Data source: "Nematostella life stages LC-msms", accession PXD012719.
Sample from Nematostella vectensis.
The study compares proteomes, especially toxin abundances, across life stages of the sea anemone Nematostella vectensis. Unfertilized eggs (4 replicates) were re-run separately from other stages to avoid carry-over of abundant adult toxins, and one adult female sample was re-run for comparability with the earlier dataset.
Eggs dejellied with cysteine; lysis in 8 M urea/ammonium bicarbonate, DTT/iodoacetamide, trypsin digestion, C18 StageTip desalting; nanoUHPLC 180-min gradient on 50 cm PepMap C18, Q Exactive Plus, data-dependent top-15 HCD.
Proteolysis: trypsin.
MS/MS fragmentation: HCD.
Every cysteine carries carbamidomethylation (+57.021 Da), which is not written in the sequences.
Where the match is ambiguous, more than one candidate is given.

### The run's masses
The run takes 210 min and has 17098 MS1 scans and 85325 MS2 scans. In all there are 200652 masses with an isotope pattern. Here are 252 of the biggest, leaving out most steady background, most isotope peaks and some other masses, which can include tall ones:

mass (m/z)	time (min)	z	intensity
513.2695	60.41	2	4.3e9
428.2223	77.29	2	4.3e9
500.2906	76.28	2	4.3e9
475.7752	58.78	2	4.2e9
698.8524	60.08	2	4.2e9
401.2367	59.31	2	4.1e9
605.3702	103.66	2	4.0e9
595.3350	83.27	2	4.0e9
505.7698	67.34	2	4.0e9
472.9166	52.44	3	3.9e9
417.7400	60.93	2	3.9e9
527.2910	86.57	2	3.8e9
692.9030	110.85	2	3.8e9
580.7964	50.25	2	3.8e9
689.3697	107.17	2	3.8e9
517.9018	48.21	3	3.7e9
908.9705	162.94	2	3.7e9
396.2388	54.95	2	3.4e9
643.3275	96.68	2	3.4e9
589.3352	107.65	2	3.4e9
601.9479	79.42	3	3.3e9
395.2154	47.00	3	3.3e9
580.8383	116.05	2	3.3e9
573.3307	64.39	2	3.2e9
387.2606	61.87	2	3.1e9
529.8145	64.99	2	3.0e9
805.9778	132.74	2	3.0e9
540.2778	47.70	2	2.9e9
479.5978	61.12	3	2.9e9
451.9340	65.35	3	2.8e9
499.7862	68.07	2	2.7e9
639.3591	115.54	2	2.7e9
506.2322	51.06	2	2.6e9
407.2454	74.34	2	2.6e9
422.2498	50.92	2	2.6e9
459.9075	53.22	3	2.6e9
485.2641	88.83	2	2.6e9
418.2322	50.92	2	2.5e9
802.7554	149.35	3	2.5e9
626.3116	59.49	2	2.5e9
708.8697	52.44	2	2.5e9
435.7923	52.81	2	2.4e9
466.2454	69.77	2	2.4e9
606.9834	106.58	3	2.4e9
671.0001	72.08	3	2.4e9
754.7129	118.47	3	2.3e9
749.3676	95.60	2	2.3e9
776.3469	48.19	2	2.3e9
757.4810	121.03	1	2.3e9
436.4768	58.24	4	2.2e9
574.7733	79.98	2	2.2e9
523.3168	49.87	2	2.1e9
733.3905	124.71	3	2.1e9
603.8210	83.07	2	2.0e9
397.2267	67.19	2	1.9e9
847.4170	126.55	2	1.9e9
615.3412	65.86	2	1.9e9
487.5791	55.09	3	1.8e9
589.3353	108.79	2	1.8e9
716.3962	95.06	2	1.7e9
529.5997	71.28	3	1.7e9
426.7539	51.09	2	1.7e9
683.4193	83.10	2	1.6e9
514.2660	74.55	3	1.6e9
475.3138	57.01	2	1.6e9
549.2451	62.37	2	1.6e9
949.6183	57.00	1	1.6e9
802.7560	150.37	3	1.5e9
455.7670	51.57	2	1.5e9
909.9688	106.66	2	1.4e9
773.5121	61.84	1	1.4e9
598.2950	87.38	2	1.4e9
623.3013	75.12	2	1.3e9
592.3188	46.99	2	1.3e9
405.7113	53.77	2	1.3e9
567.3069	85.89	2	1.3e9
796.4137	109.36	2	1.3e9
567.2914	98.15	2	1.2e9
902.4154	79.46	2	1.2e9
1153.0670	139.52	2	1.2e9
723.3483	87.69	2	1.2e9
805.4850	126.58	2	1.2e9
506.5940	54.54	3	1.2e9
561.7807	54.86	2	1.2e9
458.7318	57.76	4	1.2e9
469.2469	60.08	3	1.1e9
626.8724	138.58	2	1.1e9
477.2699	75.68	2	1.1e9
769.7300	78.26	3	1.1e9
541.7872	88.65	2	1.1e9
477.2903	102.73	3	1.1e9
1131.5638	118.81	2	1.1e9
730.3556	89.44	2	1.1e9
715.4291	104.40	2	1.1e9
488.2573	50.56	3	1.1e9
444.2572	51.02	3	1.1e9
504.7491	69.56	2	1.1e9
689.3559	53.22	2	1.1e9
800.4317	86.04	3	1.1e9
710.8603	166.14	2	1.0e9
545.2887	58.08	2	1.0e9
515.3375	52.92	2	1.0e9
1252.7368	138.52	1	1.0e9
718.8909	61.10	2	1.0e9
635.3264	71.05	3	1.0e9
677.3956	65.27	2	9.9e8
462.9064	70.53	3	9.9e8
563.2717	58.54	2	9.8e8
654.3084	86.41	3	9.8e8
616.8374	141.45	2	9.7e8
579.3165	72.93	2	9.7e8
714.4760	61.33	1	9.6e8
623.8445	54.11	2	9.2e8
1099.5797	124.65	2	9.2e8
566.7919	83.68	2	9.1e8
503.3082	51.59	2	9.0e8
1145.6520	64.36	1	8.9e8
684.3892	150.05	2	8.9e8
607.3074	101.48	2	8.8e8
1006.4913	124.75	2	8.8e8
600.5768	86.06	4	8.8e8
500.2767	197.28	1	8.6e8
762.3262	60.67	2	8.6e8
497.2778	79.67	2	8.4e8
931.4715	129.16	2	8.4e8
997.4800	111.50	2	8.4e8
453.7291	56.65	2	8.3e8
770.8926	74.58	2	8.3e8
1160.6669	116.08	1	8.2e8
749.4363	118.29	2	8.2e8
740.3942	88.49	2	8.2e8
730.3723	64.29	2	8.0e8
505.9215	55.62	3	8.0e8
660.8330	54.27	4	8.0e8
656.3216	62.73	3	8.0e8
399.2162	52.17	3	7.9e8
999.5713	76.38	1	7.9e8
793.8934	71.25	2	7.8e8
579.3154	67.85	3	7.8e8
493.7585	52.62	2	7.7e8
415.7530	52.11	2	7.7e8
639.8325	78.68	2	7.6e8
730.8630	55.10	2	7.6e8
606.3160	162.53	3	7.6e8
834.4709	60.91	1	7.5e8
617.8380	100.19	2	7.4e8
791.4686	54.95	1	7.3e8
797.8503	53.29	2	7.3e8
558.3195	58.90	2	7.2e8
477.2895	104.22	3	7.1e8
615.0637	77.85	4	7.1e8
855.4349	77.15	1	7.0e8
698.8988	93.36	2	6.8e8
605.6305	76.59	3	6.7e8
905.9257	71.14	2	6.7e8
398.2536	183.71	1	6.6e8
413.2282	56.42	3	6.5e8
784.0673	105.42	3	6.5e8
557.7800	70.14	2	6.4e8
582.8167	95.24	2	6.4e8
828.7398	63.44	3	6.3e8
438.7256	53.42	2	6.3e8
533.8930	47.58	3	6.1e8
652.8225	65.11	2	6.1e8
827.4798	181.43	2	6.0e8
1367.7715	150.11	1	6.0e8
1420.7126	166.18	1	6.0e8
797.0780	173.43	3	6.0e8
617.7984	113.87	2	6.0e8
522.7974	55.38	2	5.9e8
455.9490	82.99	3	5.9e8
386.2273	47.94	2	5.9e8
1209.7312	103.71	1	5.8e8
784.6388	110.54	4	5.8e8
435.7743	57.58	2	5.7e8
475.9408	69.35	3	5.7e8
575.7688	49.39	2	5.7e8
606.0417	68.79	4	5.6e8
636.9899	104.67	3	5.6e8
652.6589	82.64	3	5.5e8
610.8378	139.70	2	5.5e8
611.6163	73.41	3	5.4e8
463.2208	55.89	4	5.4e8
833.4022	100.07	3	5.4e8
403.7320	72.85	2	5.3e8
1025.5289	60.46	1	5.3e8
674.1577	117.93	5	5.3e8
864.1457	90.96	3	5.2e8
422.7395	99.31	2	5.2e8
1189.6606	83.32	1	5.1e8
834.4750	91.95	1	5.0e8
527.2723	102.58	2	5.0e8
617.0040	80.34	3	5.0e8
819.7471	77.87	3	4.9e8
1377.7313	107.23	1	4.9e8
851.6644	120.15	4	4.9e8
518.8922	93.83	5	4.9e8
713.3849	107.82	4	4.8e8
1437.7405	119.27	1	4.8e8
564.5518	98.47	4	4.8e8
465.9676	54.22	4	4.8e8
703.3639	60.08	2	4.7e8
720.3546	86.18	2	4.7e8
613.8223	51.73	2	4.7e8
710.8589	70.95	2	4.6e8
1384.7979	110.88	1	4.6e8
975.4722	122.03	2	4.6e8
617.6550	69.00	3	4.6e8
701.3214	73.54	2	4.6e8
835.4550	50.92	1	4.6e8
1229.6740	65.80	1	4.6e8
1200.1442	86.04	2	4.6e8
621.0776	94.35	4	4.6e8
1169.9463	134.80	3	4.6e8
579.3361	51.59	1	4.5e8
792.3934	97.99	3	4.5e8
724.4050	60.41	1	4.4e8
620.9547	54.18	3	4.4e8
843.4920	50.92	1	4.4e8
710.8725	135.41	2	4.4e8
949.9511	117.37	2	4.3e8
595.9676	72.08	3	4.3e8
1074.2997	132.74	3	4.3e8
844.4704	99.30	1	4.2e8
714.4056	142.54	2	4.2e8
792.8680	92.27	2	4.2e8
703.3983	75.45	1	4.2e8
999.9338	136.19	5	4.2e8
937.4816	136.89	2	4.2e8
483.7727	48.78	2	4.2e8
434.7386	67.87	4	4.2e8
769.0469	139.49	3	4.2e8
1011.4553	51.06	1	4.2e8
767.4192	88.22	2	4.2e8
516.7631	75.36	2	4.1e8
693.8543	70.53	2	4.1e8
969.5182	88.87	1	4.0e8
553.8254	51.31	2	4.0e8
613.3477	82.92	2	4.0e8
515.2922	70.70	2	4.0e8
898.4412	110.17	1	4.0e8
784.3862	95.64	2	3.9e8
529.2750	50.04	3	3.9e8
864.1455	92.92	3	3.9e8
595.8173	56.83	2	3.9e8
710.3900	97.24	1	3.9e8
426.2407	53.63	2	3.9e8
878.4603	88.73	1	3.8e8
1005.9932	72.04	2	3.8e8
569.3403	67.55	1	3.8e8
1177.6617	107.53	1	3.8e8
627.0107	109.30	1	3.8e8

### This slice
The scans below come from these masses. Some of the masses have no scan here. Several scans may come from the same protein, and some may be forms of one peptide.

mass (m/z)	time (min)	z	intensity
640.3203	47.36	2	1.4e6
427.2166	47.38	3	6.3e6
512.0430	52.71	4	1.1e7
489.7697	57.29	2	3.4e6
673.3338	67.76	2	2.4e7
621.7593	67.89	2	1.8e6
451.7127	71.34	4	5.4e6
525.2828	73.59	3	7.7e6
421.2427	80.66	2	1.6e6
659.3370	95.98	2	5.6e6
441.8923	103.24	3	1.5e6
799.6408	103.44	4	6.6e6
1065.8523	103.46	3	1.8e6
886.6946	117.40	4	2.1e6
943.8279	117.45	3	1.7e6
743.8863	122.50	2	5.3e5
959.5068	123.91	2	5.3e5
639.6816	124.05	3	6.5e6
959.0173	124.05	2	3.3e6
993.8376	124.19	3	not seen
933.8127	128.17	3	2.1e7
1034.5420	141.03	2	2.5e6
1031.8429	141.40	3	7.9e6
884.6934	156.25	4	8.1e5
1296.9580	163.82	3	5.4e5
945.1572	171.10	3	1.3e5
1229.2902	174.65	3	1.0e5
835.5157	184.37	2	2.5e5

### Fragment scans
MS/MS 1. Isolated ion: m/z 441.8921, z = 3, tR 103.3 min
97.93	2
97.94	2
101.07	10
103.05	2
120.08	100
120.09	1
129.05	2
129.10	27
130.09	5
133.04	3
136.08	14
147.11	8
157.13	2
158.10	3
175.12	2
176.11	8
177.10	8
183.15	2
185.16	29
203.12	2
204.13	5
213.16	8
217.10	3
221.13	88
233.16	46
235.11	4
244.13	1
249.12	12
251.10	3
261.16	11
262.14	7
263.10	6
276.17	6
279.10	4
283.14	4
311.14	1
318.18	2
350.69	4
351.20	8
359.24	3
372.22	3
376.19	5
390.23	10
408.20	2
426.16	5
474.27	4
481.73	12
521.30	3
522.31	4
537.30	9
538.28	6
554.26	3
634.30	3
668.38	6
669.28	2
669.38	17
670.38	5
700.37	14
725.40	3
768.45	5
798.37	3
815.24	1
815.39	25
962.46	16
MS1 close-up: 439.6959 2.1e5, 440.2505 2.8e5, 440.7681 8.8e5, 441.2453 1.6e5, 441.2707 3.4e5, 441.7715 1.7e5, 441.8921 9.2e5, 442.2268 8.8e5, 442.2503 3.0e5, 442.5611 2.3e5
Interpreted peaks: 147.11 (y(1) +K), 262.14 (y(2) +D), 390.23 (y(3) +K), 537.30 (y(4) +F), 700.37 (y(5) +Y), 350.69 (y(5)^2), 815.39 (y(6) +D), 408.20 (y(6)^2), 962.46 (y(7) +F), 481.73 (y(7)^2), 538.28 (y(8)^2 +L), 249.12 (b(2) +TF), 129.10 (y(1)-18), 130.09 (y(1)-17), 244.13 (y(2)-18), 372.22 (y(3)-18), 798.37 (y(6)-17), 221.13 (a(2)), 233.16 (internal FL-28), 235.11 (internal FD-28), 251.10 (internal DY-28), 261.16 (internal FL), 263.10 (internal FD), 276.17 (internal FK), 279.10 (internal DY), 283.14 (internal YF-28), 311.14 (internal YF), 376.19 (internal LFD), 426.16 (internal FDY), 554.26 (internal DYFK), 120.08 (imm F), 136.08 (imm Y)
Candidates, best first:
1. TFLFDYFKDK, firm, 99%
From: Leukotriene A(4) hydrolase (NEMVEDRAFT_v1g247046, A7SS27)

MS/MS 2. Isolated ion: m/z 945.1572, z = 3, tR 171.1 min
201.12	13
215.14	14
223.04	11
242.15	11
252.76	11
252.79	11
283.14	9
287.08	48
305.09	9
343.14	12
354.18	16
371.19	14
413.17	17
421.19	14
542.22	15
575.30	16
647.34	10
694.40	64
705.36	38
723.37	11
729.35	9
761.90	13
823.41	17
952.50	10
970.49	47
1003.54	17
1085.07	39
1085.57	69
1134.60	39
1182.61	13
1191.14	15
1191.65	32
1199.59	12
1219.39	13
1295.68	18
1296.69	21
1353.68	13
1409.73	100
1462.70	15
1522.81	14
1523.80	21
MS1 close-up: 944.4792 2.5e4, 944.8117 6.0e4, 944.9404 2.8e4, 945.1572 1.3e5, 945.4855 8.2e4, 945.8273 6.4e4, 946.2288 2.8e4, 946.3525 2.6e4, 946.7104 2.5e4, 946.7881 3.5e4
Interpreted peaks: 694.40 (y(5)), 1295.68 (y(10)), 1409.73 (y(12) +GG), 705.36 (y(12)^2), 1522.81 (y(13) +L), 761.90 (y(13)^2), 1003.54 (y(17)^2), 1085.07 (y(18)^2 +Y), 1134.60 (y(19)^2 +V), 1191.14 (y(20)^2 +L), 305.09 (b(3) +GSC), 952.50 (y(7)-18), 287.08 (b(3)-18), 242.15 (internal QL), 371.19 (internal LEQ), 421.19 (internal CFL), 1085.57 (y(18)^2 iso1), 1296.69 (y(10) iso1)
Candidates, best first:
1. GSCFLVYLEQLLGGPEVFEPFFRK picked at isotope +1, good, 90%
From: Leukotriene A(4) hydrolase (NEMVEDRAFT_v1g247046, A7SS27)

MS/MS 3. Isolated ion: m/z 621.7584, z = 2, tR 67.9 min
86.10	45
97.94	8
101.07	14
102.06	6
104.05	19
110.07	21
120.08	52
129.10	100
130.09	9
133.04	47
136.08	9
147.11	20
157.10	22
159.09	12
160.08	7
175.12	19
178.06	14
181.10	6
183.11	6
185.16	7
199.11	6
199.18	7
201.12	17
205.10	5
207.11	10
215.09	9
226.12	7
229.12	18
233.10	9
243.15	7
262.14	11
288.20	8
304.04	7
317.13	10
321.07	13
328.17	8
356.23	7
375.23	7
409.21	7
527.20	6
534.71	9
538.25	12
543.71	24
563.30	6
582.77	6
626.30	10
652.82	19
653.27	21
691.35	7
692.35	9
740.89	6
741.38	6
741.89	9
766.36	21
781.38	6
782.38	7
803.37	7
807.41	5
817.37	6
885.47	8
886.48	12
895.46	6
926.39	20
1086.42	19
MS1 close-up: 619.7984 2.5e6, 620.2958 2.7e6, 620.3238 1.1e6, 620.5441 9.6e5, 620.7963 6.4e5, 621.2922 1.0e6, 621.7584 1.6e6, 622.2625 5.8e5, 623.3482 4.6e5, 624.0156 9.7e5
Interpreted peaks: 147.11 (y(1) +K), 262.14 (y(2) +D), 409.21 (y(3) +F), 538.25 (y(4) +E), 653.27 (y(5) +D), 766.36 (y(6) +I), 926.39 (y(7) +C), 1086.42 (y(8) +C), 543.71 (y(8)^2), 157.10 (b(2) +GV), 317.13 (b(3) +C), 130.09 (y(1)-17), 534.71 (y(8)-18^2), 129.10 (a(2)), 201.12 (internal ID-28), 229.12 (internal ID), 321.07 (internal CC), 86.10 (imm L/I), 102.06 (imm E), 120.08 (imm F), 133.04 (imm C(cam))
Candidates, best first:
1. GVCCIDEFDK, firm, 99%
From: DNA replication licensing factor MCM6 (NEMVEDRAFT_v1g192492, A7SQR1)

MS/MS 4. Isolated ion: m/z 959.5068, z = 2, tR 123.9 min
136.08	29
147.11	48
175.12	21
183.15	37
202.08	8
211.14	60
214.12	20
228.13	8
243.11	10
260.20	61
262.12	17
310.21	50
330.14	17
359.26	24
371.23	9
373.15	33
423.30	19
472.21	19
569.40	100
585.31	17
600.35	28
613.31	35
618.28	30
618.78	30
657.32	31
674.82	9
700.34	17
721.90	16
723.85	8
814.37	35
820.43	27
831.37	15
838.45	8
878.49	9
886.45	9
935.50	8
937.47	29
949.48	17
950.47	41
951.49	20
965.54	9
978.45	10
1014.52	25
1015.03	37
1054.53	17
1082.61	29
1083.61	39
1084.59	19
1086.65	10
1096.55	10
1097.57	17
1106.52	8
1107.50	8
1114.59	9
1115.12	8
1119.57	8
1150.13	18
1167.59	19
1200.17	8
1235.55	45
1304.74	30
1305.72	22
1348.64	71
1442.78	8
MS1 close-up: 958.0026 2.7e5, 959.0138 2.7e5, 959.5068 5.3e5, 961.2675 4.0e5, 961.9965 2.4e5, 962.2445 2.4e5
Interpreted peaks: 147.11 (y(1) +K), 260.20 (y(2) +I), 359.26 (y(3) +V), 569.40 (y(5) +PL), 1086.65 (y(9)), 1304.74 (y(11) +SM), 838.45 (y(14)^2 +SFH), 613.31 (b(6)), 700.34 (b(7) +S), 831.37 (b(8) +M), 978.45 (b(9) +F), 1106.52 (b(10) +Q), 1235.55 (b(11) +E), 618.28 (b(11)^2), 1348.64 (b(12) +I), 674.82 (b(12)^2), 600.35 (y(10)-18^2), 585.31 (a(6)), 310.21 (internal PLV), 423.30 (internal IPLV), 618.78 (b(11)^2 iso1)
Candidates, best first:
1. AGISFHSMFQEIPLVIK picked at isotope +1, good, 90%
From: Eukaryotic translation initiation factor 3 subunit H (v1g168210, A7SA47)

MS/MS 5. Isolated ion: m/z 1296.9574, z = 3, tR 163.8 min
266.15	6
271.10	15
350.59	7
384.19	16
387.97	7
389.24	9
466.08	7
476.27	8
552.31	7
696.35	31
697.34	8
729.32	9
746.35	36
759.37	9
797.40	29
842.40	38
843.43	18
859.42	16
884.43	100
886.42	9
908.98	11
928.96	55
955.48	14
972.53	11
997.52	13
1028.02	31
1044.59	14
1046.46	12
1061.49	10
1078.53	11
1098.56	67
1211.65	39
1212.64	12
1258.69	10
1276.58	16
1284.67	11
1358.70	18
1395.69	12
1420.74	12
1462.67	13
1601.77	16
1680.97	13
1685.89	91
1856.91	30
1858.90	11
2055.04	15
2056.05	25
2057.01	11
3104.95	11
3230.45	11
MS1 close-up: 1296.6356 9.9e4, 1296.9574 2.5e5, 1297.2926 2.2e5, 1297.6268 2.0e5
Interpreted peaks: 389.24 (y(3) +LEK), 552.31 (y(4) +Y), 696.35 (y(6) +GS), 797.40 (y(7) +T), 884.43 (y(8) +S), 997.52 (y(9) +L), 1098.56 (y(10) +T), 1211.65 (y(11) +L), 1358.70 (y(12) +F), 1856.91 (y(17)), 928.96 (y(17)^2), 2055.04 (y(19) +PT), 1028.02 (y(19)^2), 1078.53 (y(20)^2 +T), 746.35 (b(7)), 859.42 (b(8) +L), 972.53 (b(9) +L), 271.10 (b(3)-18), 384.19 (b(4)-18), 729.32 (b(7)-17), 842.40 (b(8)-17), 955.48 (b(9)-17), 2056.05 (y(19) iso1)
Candidates, best first:
1. NSSLMNVLLCELDENTPTPSADQFLTLSTGSYLEK picked at isotope +1, good, 85%
2. something else, speculative, 15%
From: Eukaryotic translation initiation factor 3 subunit H (v1g168210, A7SA47)

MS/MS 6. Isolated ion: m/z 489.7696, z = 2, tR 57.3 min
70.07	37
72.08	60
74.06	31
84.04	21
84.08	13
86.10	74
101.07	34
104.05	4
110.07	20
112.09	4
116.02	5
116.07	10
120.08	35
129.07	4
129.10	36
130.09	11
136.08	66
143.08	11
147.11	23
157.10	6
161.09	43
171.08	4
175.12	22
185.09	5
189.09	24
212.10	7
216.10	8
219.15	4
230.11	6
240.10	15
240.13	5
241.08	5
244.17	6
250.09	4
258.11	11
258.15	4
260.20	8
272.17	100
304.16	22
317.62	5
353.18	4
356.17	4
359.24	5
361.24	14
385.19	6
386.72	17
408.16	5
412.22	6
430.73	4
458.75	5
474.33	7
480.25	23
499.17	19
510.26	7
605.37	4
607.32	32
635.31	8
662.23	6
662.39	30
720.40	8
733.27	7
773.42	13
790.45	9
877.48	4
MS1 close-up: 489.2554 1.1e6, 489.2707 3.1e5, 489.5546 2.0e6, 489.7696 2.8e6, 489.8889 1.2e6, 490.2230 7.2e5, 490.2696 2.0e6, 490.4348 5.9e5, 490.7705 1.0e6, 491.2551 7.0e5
Interpreted peaks: 147.11 (y(1) +K), 260.20 (y(2) +L), 361.24 (y(3) +T), 474.33 (y(4) +L), 605.37 (y(5) +M), 662.39 (y(6) +G), 790.45 (y(7) +Q), 877.48 (y(8) +S), 189.09 (b(2) +TS), 129.10 (y(1)-18), 130.09 (y(1)-17), 773.42 (y(7)-17), 386.72 (y(7)-18^2), 430.73 (y(8)-17^2), 171.08 (b(2)-18), 74.06 (a(1)), 161.09 (a(2)), 84.04 (imm Q-17), 84.08 (imm K-17), 86.10 (imm L/I), 101.07 (imm Q), 104.05 (imm M)
Candidates, best first:
1. TSQGMLTLK, firm, 99%
From: Eukaryotic translation initiation factor 3 subunit H (v1g168210, A7SA47)

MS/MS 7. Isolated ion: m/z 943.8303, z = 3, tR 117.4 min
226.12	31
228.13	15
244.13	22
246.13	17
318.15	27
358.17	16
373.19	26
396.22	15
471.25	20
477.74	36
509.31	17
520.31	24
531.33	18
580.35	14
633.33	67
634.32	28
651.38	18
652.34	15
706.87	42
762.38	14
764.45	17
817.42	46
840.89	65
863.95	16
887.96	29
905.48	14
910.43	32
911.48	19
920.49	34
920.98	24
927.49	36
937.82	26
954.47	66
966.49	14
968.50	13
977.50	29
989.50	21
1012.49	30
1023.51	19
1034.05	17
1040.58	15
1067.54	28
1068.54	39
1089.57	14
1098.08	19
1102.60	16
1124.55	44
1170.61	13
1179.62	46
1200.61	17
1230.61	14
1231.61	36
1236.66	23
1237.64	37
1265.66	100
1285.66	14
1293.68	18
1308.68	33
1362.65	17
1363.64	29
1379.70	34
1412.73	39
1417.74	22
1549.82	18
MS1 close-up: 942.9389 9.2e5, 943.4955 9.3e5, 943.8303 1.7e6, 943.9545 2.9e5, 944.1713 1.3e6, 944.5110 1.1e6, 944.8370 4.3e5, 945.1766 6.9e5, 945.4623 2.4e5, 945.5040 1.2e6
Interpreted peaks: 531.33 (y(4)), 817.42 (y(7) +GND), 954.47 (y(8) +H), 477.74 (y(8)^2), 1265.66 (y(11) +PTI), 633.33 (y(11)^2), 1412.73 (y(12) +F), 706.87 (y(12)^2), 863.95 (y(15)^2 +NSI), 920.49 (y(16)^2 +I), 1034.05 (y(18)^2 +NI), 1098.08 (y(19)^2 +Q), 1179.62 (y(20)^2 +Y), 244.13 (b(2) +DK), 358.17 (b(3) +N), 471.25 (b(4) +L), 634.32 (b(5) +Y), 762.38 (b(6) +Q), 989.50 (b(8) +NI), 1102.60 (b(9) +I), 652.34 (b(11)^2 +NS), 911.48 (y(16)-18^2), 1089.57 (y(19)-17^2), 1170.61 (y(20)-18^2), 226.12 (b(2)-18), 1285.66 (b(11)-18), 937.82 (precursor-17^3), 228.13 (internal NL)
Candidates, best first:
1. DKNLYQNIINSIFPTIHGNDEVKR picked at isotope +1, firm, 99%
From: DNA replication licensing factor MCM6 (NEMVEDRAFT_v1g192492, A7SQR1)

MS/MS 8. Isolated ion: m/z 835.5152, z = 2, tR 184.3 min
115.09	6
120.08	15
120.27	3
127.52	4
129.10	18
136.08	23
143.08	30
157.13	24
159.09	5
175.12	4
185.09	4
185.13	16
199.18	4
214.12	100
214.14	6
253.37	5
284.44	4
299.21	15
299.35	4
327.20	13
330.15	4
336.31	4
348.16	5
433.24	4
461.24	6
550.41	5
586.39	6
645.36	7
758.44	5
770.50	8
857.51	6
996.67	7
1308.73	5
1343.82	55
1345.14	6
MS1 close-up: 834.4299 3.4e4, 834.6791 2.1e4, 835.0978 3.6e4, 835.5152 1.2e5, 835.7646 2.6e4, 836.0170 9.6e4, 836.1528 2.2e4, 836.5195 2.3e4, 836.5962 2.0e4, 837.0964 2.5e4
Interpreted peaks: 586.39 (y(6)), 770.50 (y(8) +AL), 996.67 (y(10) +LI), 1343.82 (y(13) +PSY), 143.08 (b(1) +[+43.0058]-V), 214.12 (b(2) +A), 327.20 (b(3) +I), 129.10 (y(1)-18), 115.09 (a(1)), 299.21 (a(3)), 157.13 (internal AI-28), 185.09 (internal PS), 185.13 (internal AI), 461.24 (internal IPSY), 645.36 (internal PSYLIA), 136.08 (imm Y)
Candidates, best first:
1. [+43.0058]-VAIPSYLIALVVGALK, tentative, 40%
2. something else, tentative, 60%
From: Leukotriene A(4) hydrolase (NEMVEDRAFT_v1g247046, A7SS27), if the peptide is right

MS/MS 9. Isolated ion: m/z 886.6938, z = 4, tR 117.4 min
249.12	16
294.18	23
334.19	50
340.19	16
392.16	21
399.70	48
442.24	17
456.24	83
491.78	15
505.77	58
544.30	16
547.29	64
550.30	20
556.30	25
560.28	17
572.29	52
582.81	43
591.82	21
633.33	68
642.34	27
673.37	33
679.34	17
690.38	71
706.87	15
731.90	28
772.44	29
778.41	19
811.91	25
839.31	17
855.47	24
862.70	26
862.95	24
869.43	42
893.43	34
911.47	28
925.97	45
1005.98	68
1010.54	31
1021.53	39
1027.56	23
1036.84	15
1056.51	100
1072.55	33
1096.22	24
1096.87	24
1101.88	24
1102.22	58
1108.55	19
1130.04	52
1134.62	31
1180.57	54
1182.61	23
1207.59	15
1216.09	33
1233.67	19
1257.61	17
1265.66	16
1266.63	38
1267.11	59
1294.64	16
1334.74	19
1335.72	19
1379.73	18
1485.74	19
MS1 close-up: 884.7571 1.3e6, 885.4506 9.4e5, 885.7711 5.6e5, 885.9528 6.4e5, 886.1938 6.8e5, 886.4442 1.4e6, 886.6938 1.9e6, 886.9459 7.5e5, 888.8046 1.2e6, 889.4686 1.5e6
Interpreted peaks: 294.18 (y(2) +FK), 550.30 (y(4) +QQ), 679.34 (y(5) +E), 778.41 (y(6) +V), 893.43 (y(7) +D), 1021.53 (y(8) +K), 1134.62 (y(9) +I), 1233.67 (y(10) +V), 1334.74 (y(11) +T), 731.90 (y(12)^2 +Q), 811.91 (y(13)^2 +C), 869.43 (y(14)^2 +D), 925.97 (y(15)^2 +L), 1005.98 (y(16)^2 +C), 1056.51 (y(17)^2 +T), 1130.04 (y(18)^2 +F), 1180.57 (y(19)^2 +T), 1216.09 (y(20)^2 +A), 1485.74 (y(25)^2), 1101.88 (y(28)^3 +PVH), 572.29 (b(5)), 399.70 (b(7)^2 +PE), 911.47 (b(8) +L), 456.24 (b(8)^2), 1010.54 (b(9) +V), 505.77 (b(9)^2), 556.30 (b(10)^2 +T), 1182.61 (b(11) +A), 591.82 (b(11)^2), 642.34 (b(12)^2 +T), 1257.61 (y(21)-18^2), 547.29 (b(10)-18^2), 582.81 (b(11)-18^2), 1265.66 (b(12)-18), 633.33 (b(12)-18^2), 706.87 (b(13)-18^2), 544.30 (a(5)), 249.12 (internal TF), 334.19 (internal HPV), 340.19 (internal PEL), 560.28 (internal PVHPE), 673.37 (internal PVHPEL), 1102.22 (y(28)^3 iso1)
Candidates, best first:
1. THPVHPELVTATFTCLDCQTVIKDVEQQFK picked at isotope +2, firm, 99%
From: DNA replication licensing factor MCM6 (NEMVEDRAFT_v1g192492, A7SQR1)

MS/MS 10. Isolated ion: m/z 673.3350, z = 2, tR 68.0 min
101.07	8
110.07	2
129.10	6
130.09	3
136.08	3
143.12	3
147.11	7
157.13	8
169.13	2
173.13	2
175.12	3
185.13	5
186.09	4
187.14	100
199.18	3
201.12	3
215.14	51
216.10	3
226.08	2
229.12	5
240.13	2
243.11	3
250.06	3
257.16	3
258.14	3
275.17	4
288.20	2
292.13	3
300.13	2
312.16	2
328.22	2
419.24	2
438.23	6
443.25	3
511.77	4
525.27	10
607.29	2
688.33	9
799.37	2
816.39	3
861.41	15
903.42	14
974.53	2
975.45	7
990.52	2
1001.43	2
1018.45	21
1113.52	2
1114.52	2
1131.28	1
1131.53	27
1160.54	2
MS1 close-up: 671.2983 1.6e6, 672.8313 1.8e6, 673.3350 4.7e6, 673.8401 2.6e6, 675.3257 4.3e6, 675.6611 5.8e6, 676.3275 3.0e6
Interpreted peaks: 147.11 (y(1) +K), 275.17 (y(2) +Q), 438.23 (y(3) +Y), 525.27 (y(4) +S), 688.33 (y(5) +Y), 816.39 (y(6) +Q), 903.42 (y(7) +S), 1018.45 (y(8) +D), 1131.53 (y(9) +L), 215.14 (b(2) +TL), 328.22 (b(3) +L), 443.25 (b(4) +D), 129.10 (y(1)-18), 130.09 (y(1)-17), 257.16 (y(2)-18), 258.14 (y(2)-17), 799.37 (y(6)-17), 1001.43 (y(8)-17), 1113.52 (y(9)-18), 187.14 (a(2)), 201.12 (internal LD-28), 216.10 (internal SQ), 229.12 (internal LD), 292.13 (internal QY), 101.07 (imm Q), 136.08 (imm Y), 1114.52 (y(9)-18 iso1)
Candidates, best first:
1. TLLDSQYSYQK, firm, 99%
From: Eukaryotic translation initiation factor 3 subunit H (v1g168210, A7SA47)

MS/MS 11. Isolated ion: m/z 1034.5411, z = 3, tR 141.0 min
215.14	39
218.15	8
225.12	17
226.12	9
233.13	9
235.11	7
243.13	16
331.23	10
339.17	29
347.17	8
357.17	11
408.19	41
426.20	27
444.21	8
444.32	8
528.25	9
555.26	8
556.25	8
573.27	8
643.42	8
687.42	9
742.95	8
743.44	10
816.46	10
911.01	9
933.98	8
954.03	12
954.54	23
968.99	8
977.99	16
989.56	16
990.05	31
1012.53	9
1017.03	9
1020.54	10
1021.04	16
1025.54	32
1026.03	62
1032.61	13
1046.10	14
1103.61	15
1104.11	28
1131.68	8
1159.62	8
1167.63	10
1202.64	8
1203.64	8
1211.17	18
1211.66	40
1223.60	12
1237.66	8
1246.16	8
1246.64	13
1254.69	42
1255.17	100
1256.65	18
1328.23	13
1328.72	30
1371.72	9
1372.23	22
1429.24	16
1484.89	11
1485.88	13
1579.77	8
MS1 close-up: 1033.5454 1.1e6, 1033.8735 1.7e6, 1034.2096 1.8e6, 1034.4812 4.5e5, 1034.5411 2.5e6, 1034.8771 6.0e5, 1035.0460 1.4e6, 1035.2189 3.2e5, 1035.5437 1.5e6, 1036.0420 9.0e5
Interpreted peaks: 218.15 (y(2) +AK), 331.23 (y(3) +L), 444.32 (y(4) +L), 643.42 (y(6) +AQ), 1032.61 (y(9) +EFL), 1131.68 (y(10) +V), 1484.89 (y(13) +PQK), 742.95 (y(13)^2), 954.03 (y(17)^2), 989.56 (y(18)^2 +A), 1046.10 (y(19)^2 +I), 1103.61 (y(20)^2 +D), 1167.63 (y(21)^2 +Q), 1211.17 (y(22)^2 +S), 1254.69 (y(23)^2 +S), 1328.23 (y(24)^2 +F), 1371.72 (y(25)^2 +S), 243.13 (b(2) +EL), 357.17 (b(3) +N), 444.21 (b(4) +S), 1202.64 (y(22)-17^2), 1246.16 (y(23)-17^2), 225.12 (b(2)-18), 339.17 (b(3)-18), 426.20 (b(4)-18), 573.27 (b(5)-18), 215.14 (a(2)), 743.44 (y(13)^2 iso1), 954.54 (y(17)^2 iso1), 1104.11 (y(20)^2 iso1), 1211.66 (y(22)^2 iso1), 1485.88 (y(13) iso1)
Candidates, best first:
1. ELNSFSSQDIASFTSPQKVEFLAQLLAK picked at isotope +3, firm, 98%
From: Leukotriene A(4) hydrolase (NEMVEDRAFT_v1g247046, A7SS27)

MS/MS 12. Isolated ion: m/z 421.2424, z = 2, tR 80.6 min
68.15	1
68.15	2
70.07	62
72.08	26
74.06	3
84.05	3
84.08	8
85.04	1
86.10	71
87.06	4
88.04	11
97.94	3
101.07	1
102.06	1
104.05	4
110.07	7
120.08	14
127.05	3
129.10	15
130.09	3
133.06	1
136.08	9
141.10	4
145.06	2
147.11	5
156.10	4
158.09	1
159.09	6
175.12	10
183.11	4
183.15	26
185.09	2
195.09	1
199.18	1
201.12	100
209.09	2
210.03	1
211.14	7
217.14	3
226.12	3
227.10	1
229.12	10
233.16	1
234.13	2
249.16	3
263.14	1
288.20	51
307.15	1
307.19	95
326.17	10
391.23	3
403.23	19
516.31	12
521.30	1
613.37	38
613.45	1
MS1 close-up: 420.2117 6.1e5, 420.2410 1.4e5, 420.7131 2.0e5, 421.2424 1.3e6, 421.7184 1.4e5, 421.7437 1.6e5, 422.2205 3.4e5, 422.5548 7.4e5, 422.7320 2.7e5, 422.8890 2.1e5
Interpreted peaks: 175.12 (y(1) +R), 288.20 (y(2) +L), 403.23 (y(3) +D), 516.31 (y(4) +I), 613.37 (y(5) +P), 307.19 (y(5)^2), 229.12 (b(2) +DI), 326.17 (b(3) +P), 158.09 (y(1)-17), 88.04 (a(1)), 201.12 (a(2)), 183.15 (internal IP-28), 211.14 (internal IP), 70.07 (imm P), 86.10 (imm L/I)
Candidates, best first:
1. DIPIDLR, good, 95%
From: FAD-binding PCMH-type domain-containing protein (NEMVEDRAFT_v1g50036, A7RU77)

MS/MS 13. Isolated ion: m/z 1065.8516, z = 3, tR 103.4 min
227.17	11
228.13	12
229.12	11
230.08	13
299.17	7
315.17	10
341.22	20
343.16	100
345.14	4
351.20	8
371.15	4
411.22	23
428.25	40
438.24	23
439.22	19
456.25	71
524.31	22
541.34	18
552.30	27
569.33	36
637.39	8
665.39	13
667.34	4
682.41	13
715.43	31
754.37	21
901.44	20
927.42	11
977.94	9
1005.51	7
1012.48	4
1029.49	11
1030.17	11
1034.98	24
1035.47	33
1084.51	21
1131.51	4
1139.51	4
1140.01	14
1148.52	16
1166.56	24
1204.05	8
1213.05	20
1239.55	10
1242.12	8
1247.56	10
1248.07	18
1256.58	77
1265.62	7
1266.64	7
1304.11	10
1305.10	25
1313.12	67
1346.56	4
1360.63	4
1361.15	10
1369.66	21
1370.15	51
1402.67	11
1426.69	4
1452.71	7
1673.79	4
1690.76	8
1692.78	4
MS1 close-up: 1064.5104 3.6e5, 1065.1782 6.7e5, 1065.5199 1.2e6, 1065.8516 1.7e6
Interpreted peaks: 351.20 (y(3) +FGK), 438.24 (y(4) +S), 667.34 (y(6) +TQ), 754.37 (y(7) +S), 901.44 (y(8) +F), 1029.49 (y(9) +Q), 1166.56 (y(10) +H), 1265.62 (y(11) +V), 1402.67 (y(12) +H), 1690.76 (y(14) +CQ), 927.42 (y(15)^2 +Y), 977.94 (y(16)^2 +T), 1034.98 (y(17)^2 +N), 1084.51 (y(18)^2 +V), 1148.52 (y(19)^2 +Q), 1213.05 (y(20)^2 +E), 1256.58 (y(21)^2 +S), 1313.12 (y(22)^2 +L), 1369.66 (y(23)^2 +L), 229.12 (b(2) +LD), 343.16 (b(3) +N), 456.25 (b(4) +L), 569.33 (b(5) +L), 682.41 (b(6) +L), 1012.48 (y(9)-17), 1139.51 (y(19)-18^2), 1140.01 (y(19)-17^2), 1204.05 (y(20)-18^2), 1247.56 (y(21)-18^2), 1248.07 (y(21)-17^2), 1304.11 (y(22)-18^2), 1360.63 (y(23)-18^2), 1361.15 (y(23)-17^2), 439.22 (b(4)-17), 552.30 (b(5)-17), 665.39 (b(6)-17), 1370.15 (b(23)-17^2), 315.17 (a(3)), 428.25 (a(4)), 541.34 (a(5)), 227.17 (internal LL), 228.13 (internal NL), 230.08 (internal DN), 341.22 (internal NLL), 345.14 (internal SEQ), 1035.47 (y(17)^2 iso1), 1266.64 (y(11) iso1)
Candidates, best first:
1. LDNLLLSEQVNTYCQHVHQFSTQSFGK picked at isotope +2, firm, 99%
From: Eukaryotic translation initiation factor 3 subunit H (v1g168210, A7SA47)

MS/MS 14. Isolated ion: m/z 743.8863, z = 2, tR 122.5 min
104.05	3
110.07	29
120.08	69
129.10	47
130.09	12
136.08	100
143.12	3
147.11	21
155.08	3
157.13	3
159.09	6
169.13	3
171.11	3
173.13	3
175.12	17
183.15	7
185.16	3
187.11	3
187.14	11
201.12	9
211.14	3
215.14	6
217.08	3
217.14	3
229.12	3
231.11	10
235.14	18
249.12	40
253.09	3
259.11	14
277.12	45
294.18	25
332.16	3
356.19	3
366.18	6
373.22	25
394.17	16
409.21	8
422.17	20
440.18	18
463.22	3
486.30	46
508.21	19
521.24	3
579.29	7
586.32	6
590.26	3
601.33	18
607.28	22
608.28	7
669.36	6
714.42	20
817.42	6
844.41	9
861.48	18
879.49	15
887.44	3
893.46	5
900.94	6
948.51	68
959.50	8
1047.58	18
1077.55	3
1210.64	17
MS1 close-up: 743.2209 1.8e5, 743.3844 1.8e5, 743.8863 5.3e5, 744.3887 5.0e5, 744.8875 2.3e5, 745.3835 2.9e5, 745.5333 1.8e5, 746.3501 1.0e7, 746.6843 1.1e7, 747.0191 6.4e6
Interpreted peaks: 175.12 (y(1) +R), 373.22 (y(3) +PT), 486.30 (y(4) +L), 601.33 (y(5) +D), 714.42 (y(6) +I), 861.48 (y(7) +F), 948.51 (y(8) +S), 1047.58 (y(9) +V), 1210.64 (y(10) +Y), 277.12 (b(2) +EF), 440.18 (b(3) +Y), 356.19 (y(3)-17), 259.11 (b(2)-18), 422.17 (b(3)-18), 521.24 (b(4)-18), 249.12 (a(2)), 183.15 (internal LP-28), 187.11 (internal VS), 201.12 (internal ID-28), 211.14 (internal LP), 229.12 (internal ID), 463.22 (internal SFID), 120.08 (imm F), 136.08 (imm Y)
Candidates, best first:
1. EFYVSFIDLPTR, firm, 99%
From: DNA replication licensing factor MCM6 (NEMVEDRAFT_v1g192492, A7SQR1)

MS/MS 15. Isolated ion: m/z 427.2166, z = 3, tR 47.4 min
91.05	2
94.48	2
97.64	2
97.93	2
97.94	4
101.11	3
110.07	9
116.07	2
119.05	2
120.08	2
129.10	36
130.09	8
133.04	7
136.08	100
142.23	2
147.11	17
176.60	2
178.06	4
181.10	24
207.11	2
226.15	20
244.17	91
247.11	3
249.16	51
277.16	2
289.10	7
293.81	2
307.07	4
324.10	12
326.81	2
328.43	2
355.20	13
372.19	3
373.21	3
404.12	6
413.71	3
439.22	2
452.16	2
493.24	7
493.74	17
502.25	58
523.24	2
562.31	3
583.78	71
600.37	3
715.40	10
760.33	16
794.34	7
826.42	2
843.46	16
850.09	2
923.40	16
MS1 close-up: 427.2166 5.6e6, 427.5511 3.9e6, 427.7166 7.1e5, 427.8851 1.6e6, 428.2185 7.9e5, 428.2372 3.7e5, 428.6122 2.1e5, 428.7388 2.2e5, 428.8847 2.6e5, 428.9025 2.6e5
Interpreted peaks: 147.11 (y(1) +K), 244.17 (y(2) +P), 373.21 (y(3) +E), 600.37 (y(5) +KV), 715.40 (y(6) +D), 843.46 (y(7) +Q), 502.25 (y(8)^2 +C), 583.78 (y(9)^2 +Y), 277.16 (b(2) +LY), 129.10 (y(1)-18), 130.09 (y(1)-17), 226.15 (y(2)-18), 355.20 (y(3)-18), 413.71 (y(7)-17^2), 493.24 (y(8)-18^2), 493.74 (y(8)-17^2), 249.16 (a(2)), 289.10 (internal CQ), 324.10 (internal YC), 372.19 (internal QDK), 404.12 (internal CQD), 452.16 (internal YCQ), 101.11 (imm K), 133.04 (imm C(cam)), 136.08 (imm Y)
Candidates, best first:
1. LYCQDKVEPK, firm, 99%
From: DNA replication licensing factor MCM6 (NEMVEDRAFT_v1g192492, A7SQR1)

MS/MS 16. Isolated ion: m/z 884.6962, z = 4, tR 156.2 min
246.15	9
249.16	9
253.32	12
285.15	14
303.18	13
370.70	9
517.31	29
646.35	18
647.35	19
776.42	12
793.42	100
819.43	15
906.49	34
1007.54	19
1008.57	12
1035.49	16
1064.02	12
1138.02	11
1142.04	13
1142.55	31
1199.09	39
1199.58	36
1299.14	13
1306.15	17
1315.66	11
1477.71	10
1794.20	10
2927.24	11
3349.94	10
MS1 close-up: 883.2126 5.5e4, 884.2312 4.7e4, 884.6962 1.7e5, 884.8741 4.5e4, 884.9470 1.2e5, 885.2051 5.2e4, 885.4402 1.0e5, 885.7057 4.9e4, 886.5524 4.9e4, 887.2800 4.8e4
Interpreted peaks: 246.15 (y(2) +AR), 303.18 (y(3) +G), 517.31 (y(5) +TI), 646.35 (y(6) +E), 793.42 (y(7) +F), 906.49 (y(8) +I), 1007.54 (y(9) +T), 285.15 (b(3) +NVA), 1142.04 (b(21)^2), 647.35 (y(6) iso1), 1142.55 (b(21)^2 iso1)
Candidates, best first:
1. NVATVGGNLMLTHDHPYFLSDLMTIFETIGAR picked at isotope +2, good, 85%
2. something else, speculative, 15%
From: FAD-binding PCMH-type domain-containing protein (NEMVEDRAFT_v1g50036, A7RU77)

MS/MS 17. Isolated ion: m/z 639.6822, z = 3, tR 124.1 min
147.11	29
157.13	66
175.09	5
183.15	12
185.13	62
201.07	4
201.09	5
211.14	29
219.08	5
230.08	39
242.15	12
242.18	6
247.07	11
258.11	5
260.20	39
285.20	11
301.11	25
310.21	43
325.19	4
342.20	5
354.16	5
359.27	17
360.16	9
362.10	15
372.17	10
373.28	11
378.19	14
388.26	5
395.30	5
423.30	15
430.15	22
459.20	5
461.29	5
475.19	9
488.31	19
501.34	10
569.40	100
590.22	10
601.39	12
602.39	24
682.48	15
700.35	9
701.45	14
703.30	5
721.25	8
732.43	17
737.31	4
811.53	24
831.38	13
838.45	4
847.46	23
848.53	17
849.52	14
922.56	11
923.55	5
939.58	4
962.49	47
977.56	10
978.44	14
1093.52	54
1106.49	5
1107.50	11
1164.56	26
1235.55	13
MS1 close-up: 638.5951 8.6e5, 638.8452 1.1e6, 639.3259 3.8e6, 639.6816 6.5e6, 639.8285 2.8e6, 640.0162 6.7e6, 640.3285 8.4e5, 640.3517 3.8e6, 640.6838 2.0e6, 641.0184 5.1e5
Interpreted peaks: 147.11 (y(1) +K), 260.20 (y(2) +I), 359.27 (y(3) +V), 569.40 (y(5) +PL), 285.20 (y(5)^2), 682.48 (y(6) +I), 811.53 (y(7) +E), 939.58 (y(8) +Q), 838.45 (y(14)^2), 242.15 (b(3) +AGI), 700.35 (b(7)), 831.38 (b(8) +M), 978.44 (b(9) +F), 1235.55 (b(11) +QE), 242.18 (y(2)-18), 922.56 (y(8)-17), 461.29 (y(8)-18^2), 310.21 (internal PLV), 354.16 (internal SFH-18), 372.17 (internal SFH), 423.30 (internal IPLV)
Candidates, best first:
1. AGISFHSMFQEIPLVIK, firm, 99%
From: Eukaryotic translation initiation factor 3 subunit H (v1g168210, A7SA47)
Looks chimeric with: LAMDDMIDILK, charge 2, m/z 639.33; its peaks: 185.13 (b(2)), 373.28 (y(3)), 488.31 (y(4)), 601.39 (y(5)), 732.43 (y(6)), 847.46 (y(7)), 962.49 (y(8)), 1093.52 (y(9)), 1164.56 (y(10))

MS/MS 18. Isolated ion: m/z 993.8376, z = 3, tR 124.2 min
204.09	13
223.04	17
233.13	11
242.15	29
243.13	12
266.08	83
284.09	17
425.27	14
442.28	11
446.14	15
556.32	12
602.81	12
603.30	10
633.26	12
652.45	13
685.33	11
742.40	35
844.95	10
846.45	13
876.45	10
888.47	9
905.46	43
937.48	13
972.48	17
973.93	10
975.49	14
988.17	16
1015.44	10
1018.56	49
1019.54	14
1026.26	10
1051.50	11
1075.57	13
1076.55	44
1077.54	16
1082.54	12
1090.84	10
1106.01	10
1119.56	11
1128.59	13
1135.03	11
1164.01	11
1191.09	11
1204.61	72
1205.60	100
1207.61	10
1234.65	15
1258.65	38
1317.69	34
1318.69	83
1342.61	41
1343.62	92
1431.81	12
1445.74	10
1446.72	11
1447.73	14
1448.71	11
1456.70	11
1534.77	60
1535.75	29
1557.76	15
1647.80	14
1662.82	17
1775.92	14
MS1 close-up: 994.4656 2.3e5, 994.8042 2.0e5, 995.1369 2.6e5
Interpreted peaks: 846.45 (y(7)), 975.49 (y(8) +E), 1076.55 (y(9) +T), 1205.60 (y(10) +E), 603.30 (y(10)^2), 1318.69 (y(11) +I), 1447.73 (y(12) +E), 1534.77 (y(13) +S), 1662.82 (y(14) +Q), 1775.92 (y(15) +I), 1119.56 (y(19)^2), 1446.72 (y(24)^2), 442.28 (b(4)), 556.32 (b(5) +N), 742.40 (b(6) +W), 905.46 (b(7) +Y), 1018.56 (b(8) +L), 1075.57 (b(9) +G), 1204.61 (b(10) +E), 602.81 (b(10)^2), 1317.69 (b(11) +I), 1445.74 (b(12) +Q), 972.48 (y(17)-18^2), 988.17 (precursor-17^3), 242.15 (internal IQ), 243.13 (internal EI)
Candidates, best first:
1. SRVVNWYLGEIQSEIETEEELAEKK, firm, 99%
From: DNA replication licensing factor MCM6 (NEMVEDRAFT_v1g192492, A7SQR1)

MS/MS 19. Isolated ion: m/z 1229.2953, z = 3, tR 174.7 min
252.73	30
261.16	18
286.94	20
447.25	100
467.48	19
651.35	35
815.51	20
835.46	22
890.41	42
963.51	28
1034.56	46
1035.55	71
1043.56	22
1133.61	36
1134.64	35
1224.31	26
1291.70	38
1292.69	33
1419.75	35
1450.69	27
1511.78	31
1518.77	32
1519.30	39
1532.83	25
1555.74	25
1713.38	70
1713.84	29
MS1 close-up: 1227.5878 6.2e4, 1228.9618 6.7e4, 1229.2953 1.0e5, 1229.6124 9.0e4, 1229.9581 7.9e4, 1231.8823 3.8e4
Interpreted peaks: 261.16 (y(2) +NK), 447.25 (y(4) +SV), 651.35 (y(6) +GF), 835.46 (y(8) +AL), 1034.56 (y(10) +AQ), 1133.61 (y(11) +V), 1291.70 (y(13) +SA), 1419.75 (y(14) +Q), 1532.83 (y(15) +L), 1292.69 (y(24)^2)
Candidates, best first:
1. CVPEEDGITVHSATQWIDLLQSAVAQALGFSVNK picked at isotope +2, good, 90%
From: FAD-binding PCMH-type domain-containing protein (NEMVEDRAFT_v1g50036, A7RU77)

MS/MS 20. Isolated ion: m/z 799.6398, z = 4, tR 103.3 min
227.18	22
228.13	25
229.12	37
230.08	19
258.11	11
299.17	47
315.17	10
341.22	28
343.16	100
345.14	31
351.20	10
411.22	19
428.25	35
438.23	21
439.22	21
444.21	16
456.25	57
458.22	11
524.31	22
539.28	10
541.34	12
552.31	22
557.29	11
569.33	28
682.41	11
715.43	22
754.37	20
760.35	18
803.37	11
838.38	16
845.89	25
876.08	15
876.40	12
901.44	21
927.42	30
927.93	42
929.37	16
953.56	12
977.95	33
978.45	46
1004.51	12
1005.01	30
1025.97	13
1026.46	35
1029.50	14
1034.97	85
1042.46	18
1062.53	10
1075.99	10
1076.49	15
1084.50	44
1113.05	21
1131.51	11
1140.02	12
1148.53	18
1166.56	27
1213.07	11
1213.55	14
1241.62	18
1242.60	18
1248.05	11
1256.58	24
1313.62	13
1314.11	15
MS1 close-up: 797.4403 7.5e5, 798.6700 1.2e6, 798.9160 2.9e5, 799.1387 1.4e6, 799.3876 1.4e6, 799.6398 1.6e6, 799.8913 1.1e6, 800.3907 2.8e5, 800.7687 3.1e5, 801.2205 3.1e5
Interpreted peaks: 351.20 (y(3) +FGK), 438.23 (y(4) +S), 754.37 (y(7) +STQ), 901.44 (y(8) +F), 1029.50 (y(9) +Q), 1166.56 (y(10) +H), 845.89 (y(14)^2), 927.42 (y(15)^2 +Y), 977.95 (y(16)^2 +T), 1034.97 (y(17)^2 +N), 1084.50 (y(18)^2 +V), 1148.53 (y(19)^2 +Q), 1256.58 (y(21)^2 +SE), 229.12 (b(2) +LD), 343.16 (b(3) +N), 456.25 (b(4) +L), 569.33 (b(5) +L), 682.41 (b(6) +L), 1025.97 (y(17)-18^2), 1026.46 (y(17)-17^2), 1075.99 (y(18)-17^2), 1140.02 (y(19)-17^2), 1248.05 (y(21)-17^2), 439.22 (b(4)-17), 552.31 (b(5)-17), 315.17 (a(3)), 428.25 (a(4)), 541.34 (a(5)), 227.18 (internal LL), 228.13 (internal NL), 230.08 (internal DN), 258.11 (internal EQ), 341.22 (internal NLL), 345.14 (internal SEQ), 444.21 (internal SEQV), 927.93 (y(15)^2 iso1), 978.45 (y(16)^2 iso1), 1076.49 (y(18)-17^2 iso1)
Candidates, best first:
1. LDNLLLSEQVNTYCQHVHQFSTQSFGK picked at isotope +2, firm, 98%
From: Eukaryotic translation initiation factor 3 subunit H (v1g168210, A7SA47)

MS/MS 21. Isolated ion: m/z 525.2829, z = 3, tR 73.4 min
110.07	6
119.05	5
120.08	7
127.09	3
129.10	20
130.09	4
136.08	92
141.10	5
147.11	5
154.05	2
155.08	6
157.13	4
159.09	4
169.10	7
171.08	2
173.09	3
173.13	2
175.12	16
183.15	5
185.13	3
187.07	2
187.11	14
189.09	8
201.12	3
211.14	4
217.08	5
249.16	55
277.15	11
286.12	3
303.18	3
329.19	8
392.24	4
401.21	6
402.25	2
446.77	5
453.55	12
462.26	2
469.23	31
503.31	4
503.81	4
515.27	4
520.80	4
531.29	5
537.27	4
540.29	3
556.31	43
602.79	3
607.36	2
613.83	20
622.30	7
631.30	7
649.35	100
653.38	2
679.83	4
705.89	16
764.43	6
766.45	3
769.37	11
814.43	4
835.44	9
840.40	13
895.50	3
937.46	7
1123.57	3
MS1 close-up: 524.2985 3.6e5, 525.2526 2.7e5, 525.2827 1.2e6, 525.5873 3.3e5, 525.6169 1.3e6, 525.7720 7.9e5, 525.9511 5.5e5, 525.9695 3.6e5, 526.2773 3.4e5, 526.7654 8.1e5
Interpreted peaks: 175.12 (y(1) +R), 401.21 (y(3) +PE), 392.24 (y(6)^2 +LIR), 520.80 (y(8)^2 +QE), 556.31 (y(9)^2 +A), 613.83 (y(10)^2 +D), 649.35 (y(11)^2 +A), 705.89 (y(12)^2 +L), 277.15 (b(2) +YL), 540.29 (y(4)-17), 653.38 (y(5)-17), 766.45 (y(6)-17), 895.50 (y(7)-17), 249.16 (a(2)), 157.13 (internal LA-28), 185.13 (internal LA), 187.07 (internal AD), 136.08 (imm Y)
Candidates, best first:
1. YLADAQELIRPER, firm, 99%
From: DNA replication licensing factor MCM6 (NEMVEDRAFT_v1g192492, A7SQR1)

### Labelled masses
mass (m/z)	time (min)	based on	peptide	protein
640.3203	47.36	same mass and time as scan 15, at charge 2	LYCQDKVEPK	DNA replication licensing factor MCM6 (A7SQR1)
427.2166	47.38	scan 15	LYCQDKVEPK	DNA replication licensing factor MCM6 (A7SQR1)
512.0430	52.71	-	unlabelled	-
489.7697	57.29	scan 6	TSQGMLTLK	v1g168210
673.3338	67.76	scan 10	TLLDSQYSYQK	v1g168210
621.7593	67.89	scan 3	GVCCIDEFDK	DNA replication licensing factor MCM6 (A7SQR1)
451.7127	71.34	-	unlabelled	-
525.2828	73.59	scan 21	YLADAQELIRPER	DNA replication licensing factor MCM6 (A7SQR1)
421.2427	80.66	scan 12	DIPIDLR	FAD-binding PCMH-type domain-containing protein (A7RU77)
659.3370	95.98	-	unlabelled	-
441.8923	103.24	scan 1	TFLFDYFKDK	Leukotriene A(4) hydrolase (A7SS27)
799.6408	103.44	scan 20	LDNLLLSEQVNTYCQHVHQFSTQSFGK picked at isotope +2	v1g168210
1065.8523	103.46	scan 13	LDNLLLSEQVNTYCQHVHQFSTQSFGK picked at isotope +2	v1g168210
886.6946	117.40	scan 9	THPVHPELVTATFTCLDCQTVIKDVEQQFK picked at isotope +2	DNA replication licensing factor MCM6 (A7SQR1)
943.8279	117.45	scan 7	DKNLYQNIINSIFPTIHGNDEVKR picked at isotope +1	DNA replication licensing factor MCM6 (A7SQR1)
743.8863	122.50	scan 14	EFYVSFIDLPTR	DNA replication licensing factor MCM6 (A7SQR1)
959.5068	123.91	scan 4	AGISFHSMFQEIPLVIK picked at isotope +1	v1g168210
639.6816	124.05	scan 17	AGISFHSMFQEIPLVIK	v1g168210
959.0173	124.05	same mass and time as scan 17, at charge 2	AGISFHSMFQEIPLVIK	v1g168210
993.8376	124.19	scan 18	SRVVNWYLGEIQSEIETEEELAEKK	DNA replication licensing factor MCM6 (A7SQR1)
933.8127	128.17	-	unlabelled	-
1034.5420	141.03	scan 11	ELNSFSSQDIASFTSPQKVEFLAQLLAK picked at isotope +3	Leukotriene A(4) hydrolase (A7SS27)
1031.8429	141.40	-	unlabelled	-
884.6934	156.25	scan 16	NVATVGGNLMLTHDHPYFLSDLMTIFETIGAR picked at isotope +2	FAD-binding PCMH-type domain-containing protein (A7RU77)
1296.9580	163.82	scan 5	NSSLMNVLLCELDENTPTPSADQFLTLSTGSYLEK picked at isotope +1	v1g168210
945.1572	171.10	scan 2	GSCFLVYLEQLLGGPEVFEPFFRK picked at isotope +1	Leukotriene A(4) hydrolase (A7SS27)
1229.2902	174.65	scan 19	CVPEEDGITVHSATQWIDLLQSAVAQALGFSVNK picked at isotope +2	FAD-binding PCMH-type domain-containing protein (A7RU77)
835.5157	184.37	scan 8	[+43.0058]-VAIPSYLIALVVGALK (only a guess)	Leukotriene A(4) hydrolase (A7SS27), if the peptide is right

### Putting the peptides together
- Scans 1, 2 and 11: 3 peptides of Leukotriene A(4) hydrolase (NEMVEDRAFT_v1g247046, A7SS27). These scans cover residues 385-408, 425-434 and 483-510 of its 614 residues. Scan 8 may belong here too.
- Scans 3, 7, 9, 14, 15, 18 and 21: 7 peptides of DNA replication licensing factor MCM6 (NEMVEDRAFT_v1g192492, A7SQR1). These scans cover residues 40-52, 103-114, 138-167, 337-360, 449-458, 628-637 and 745-769 of its 821 residues.
- Scans 4, 5, 6, 10, 13, 17 and 20: 5 peptides of Eukaryotic translation initiation factor 3 subunit H (v1g168210, A7SA47). These scans cover residues 112-122, 137-145, 170-221 and 294-320 of its 332 residues.
- Scans 12, 16 and 19: 3 peptides of FAD-binding PCMH-type domain-containing protein (NEMVEDRAFT_v1g50036, A7RU77). These scans cover residues 270-301, 678-711 and 1131-1137 of its 1192 residues.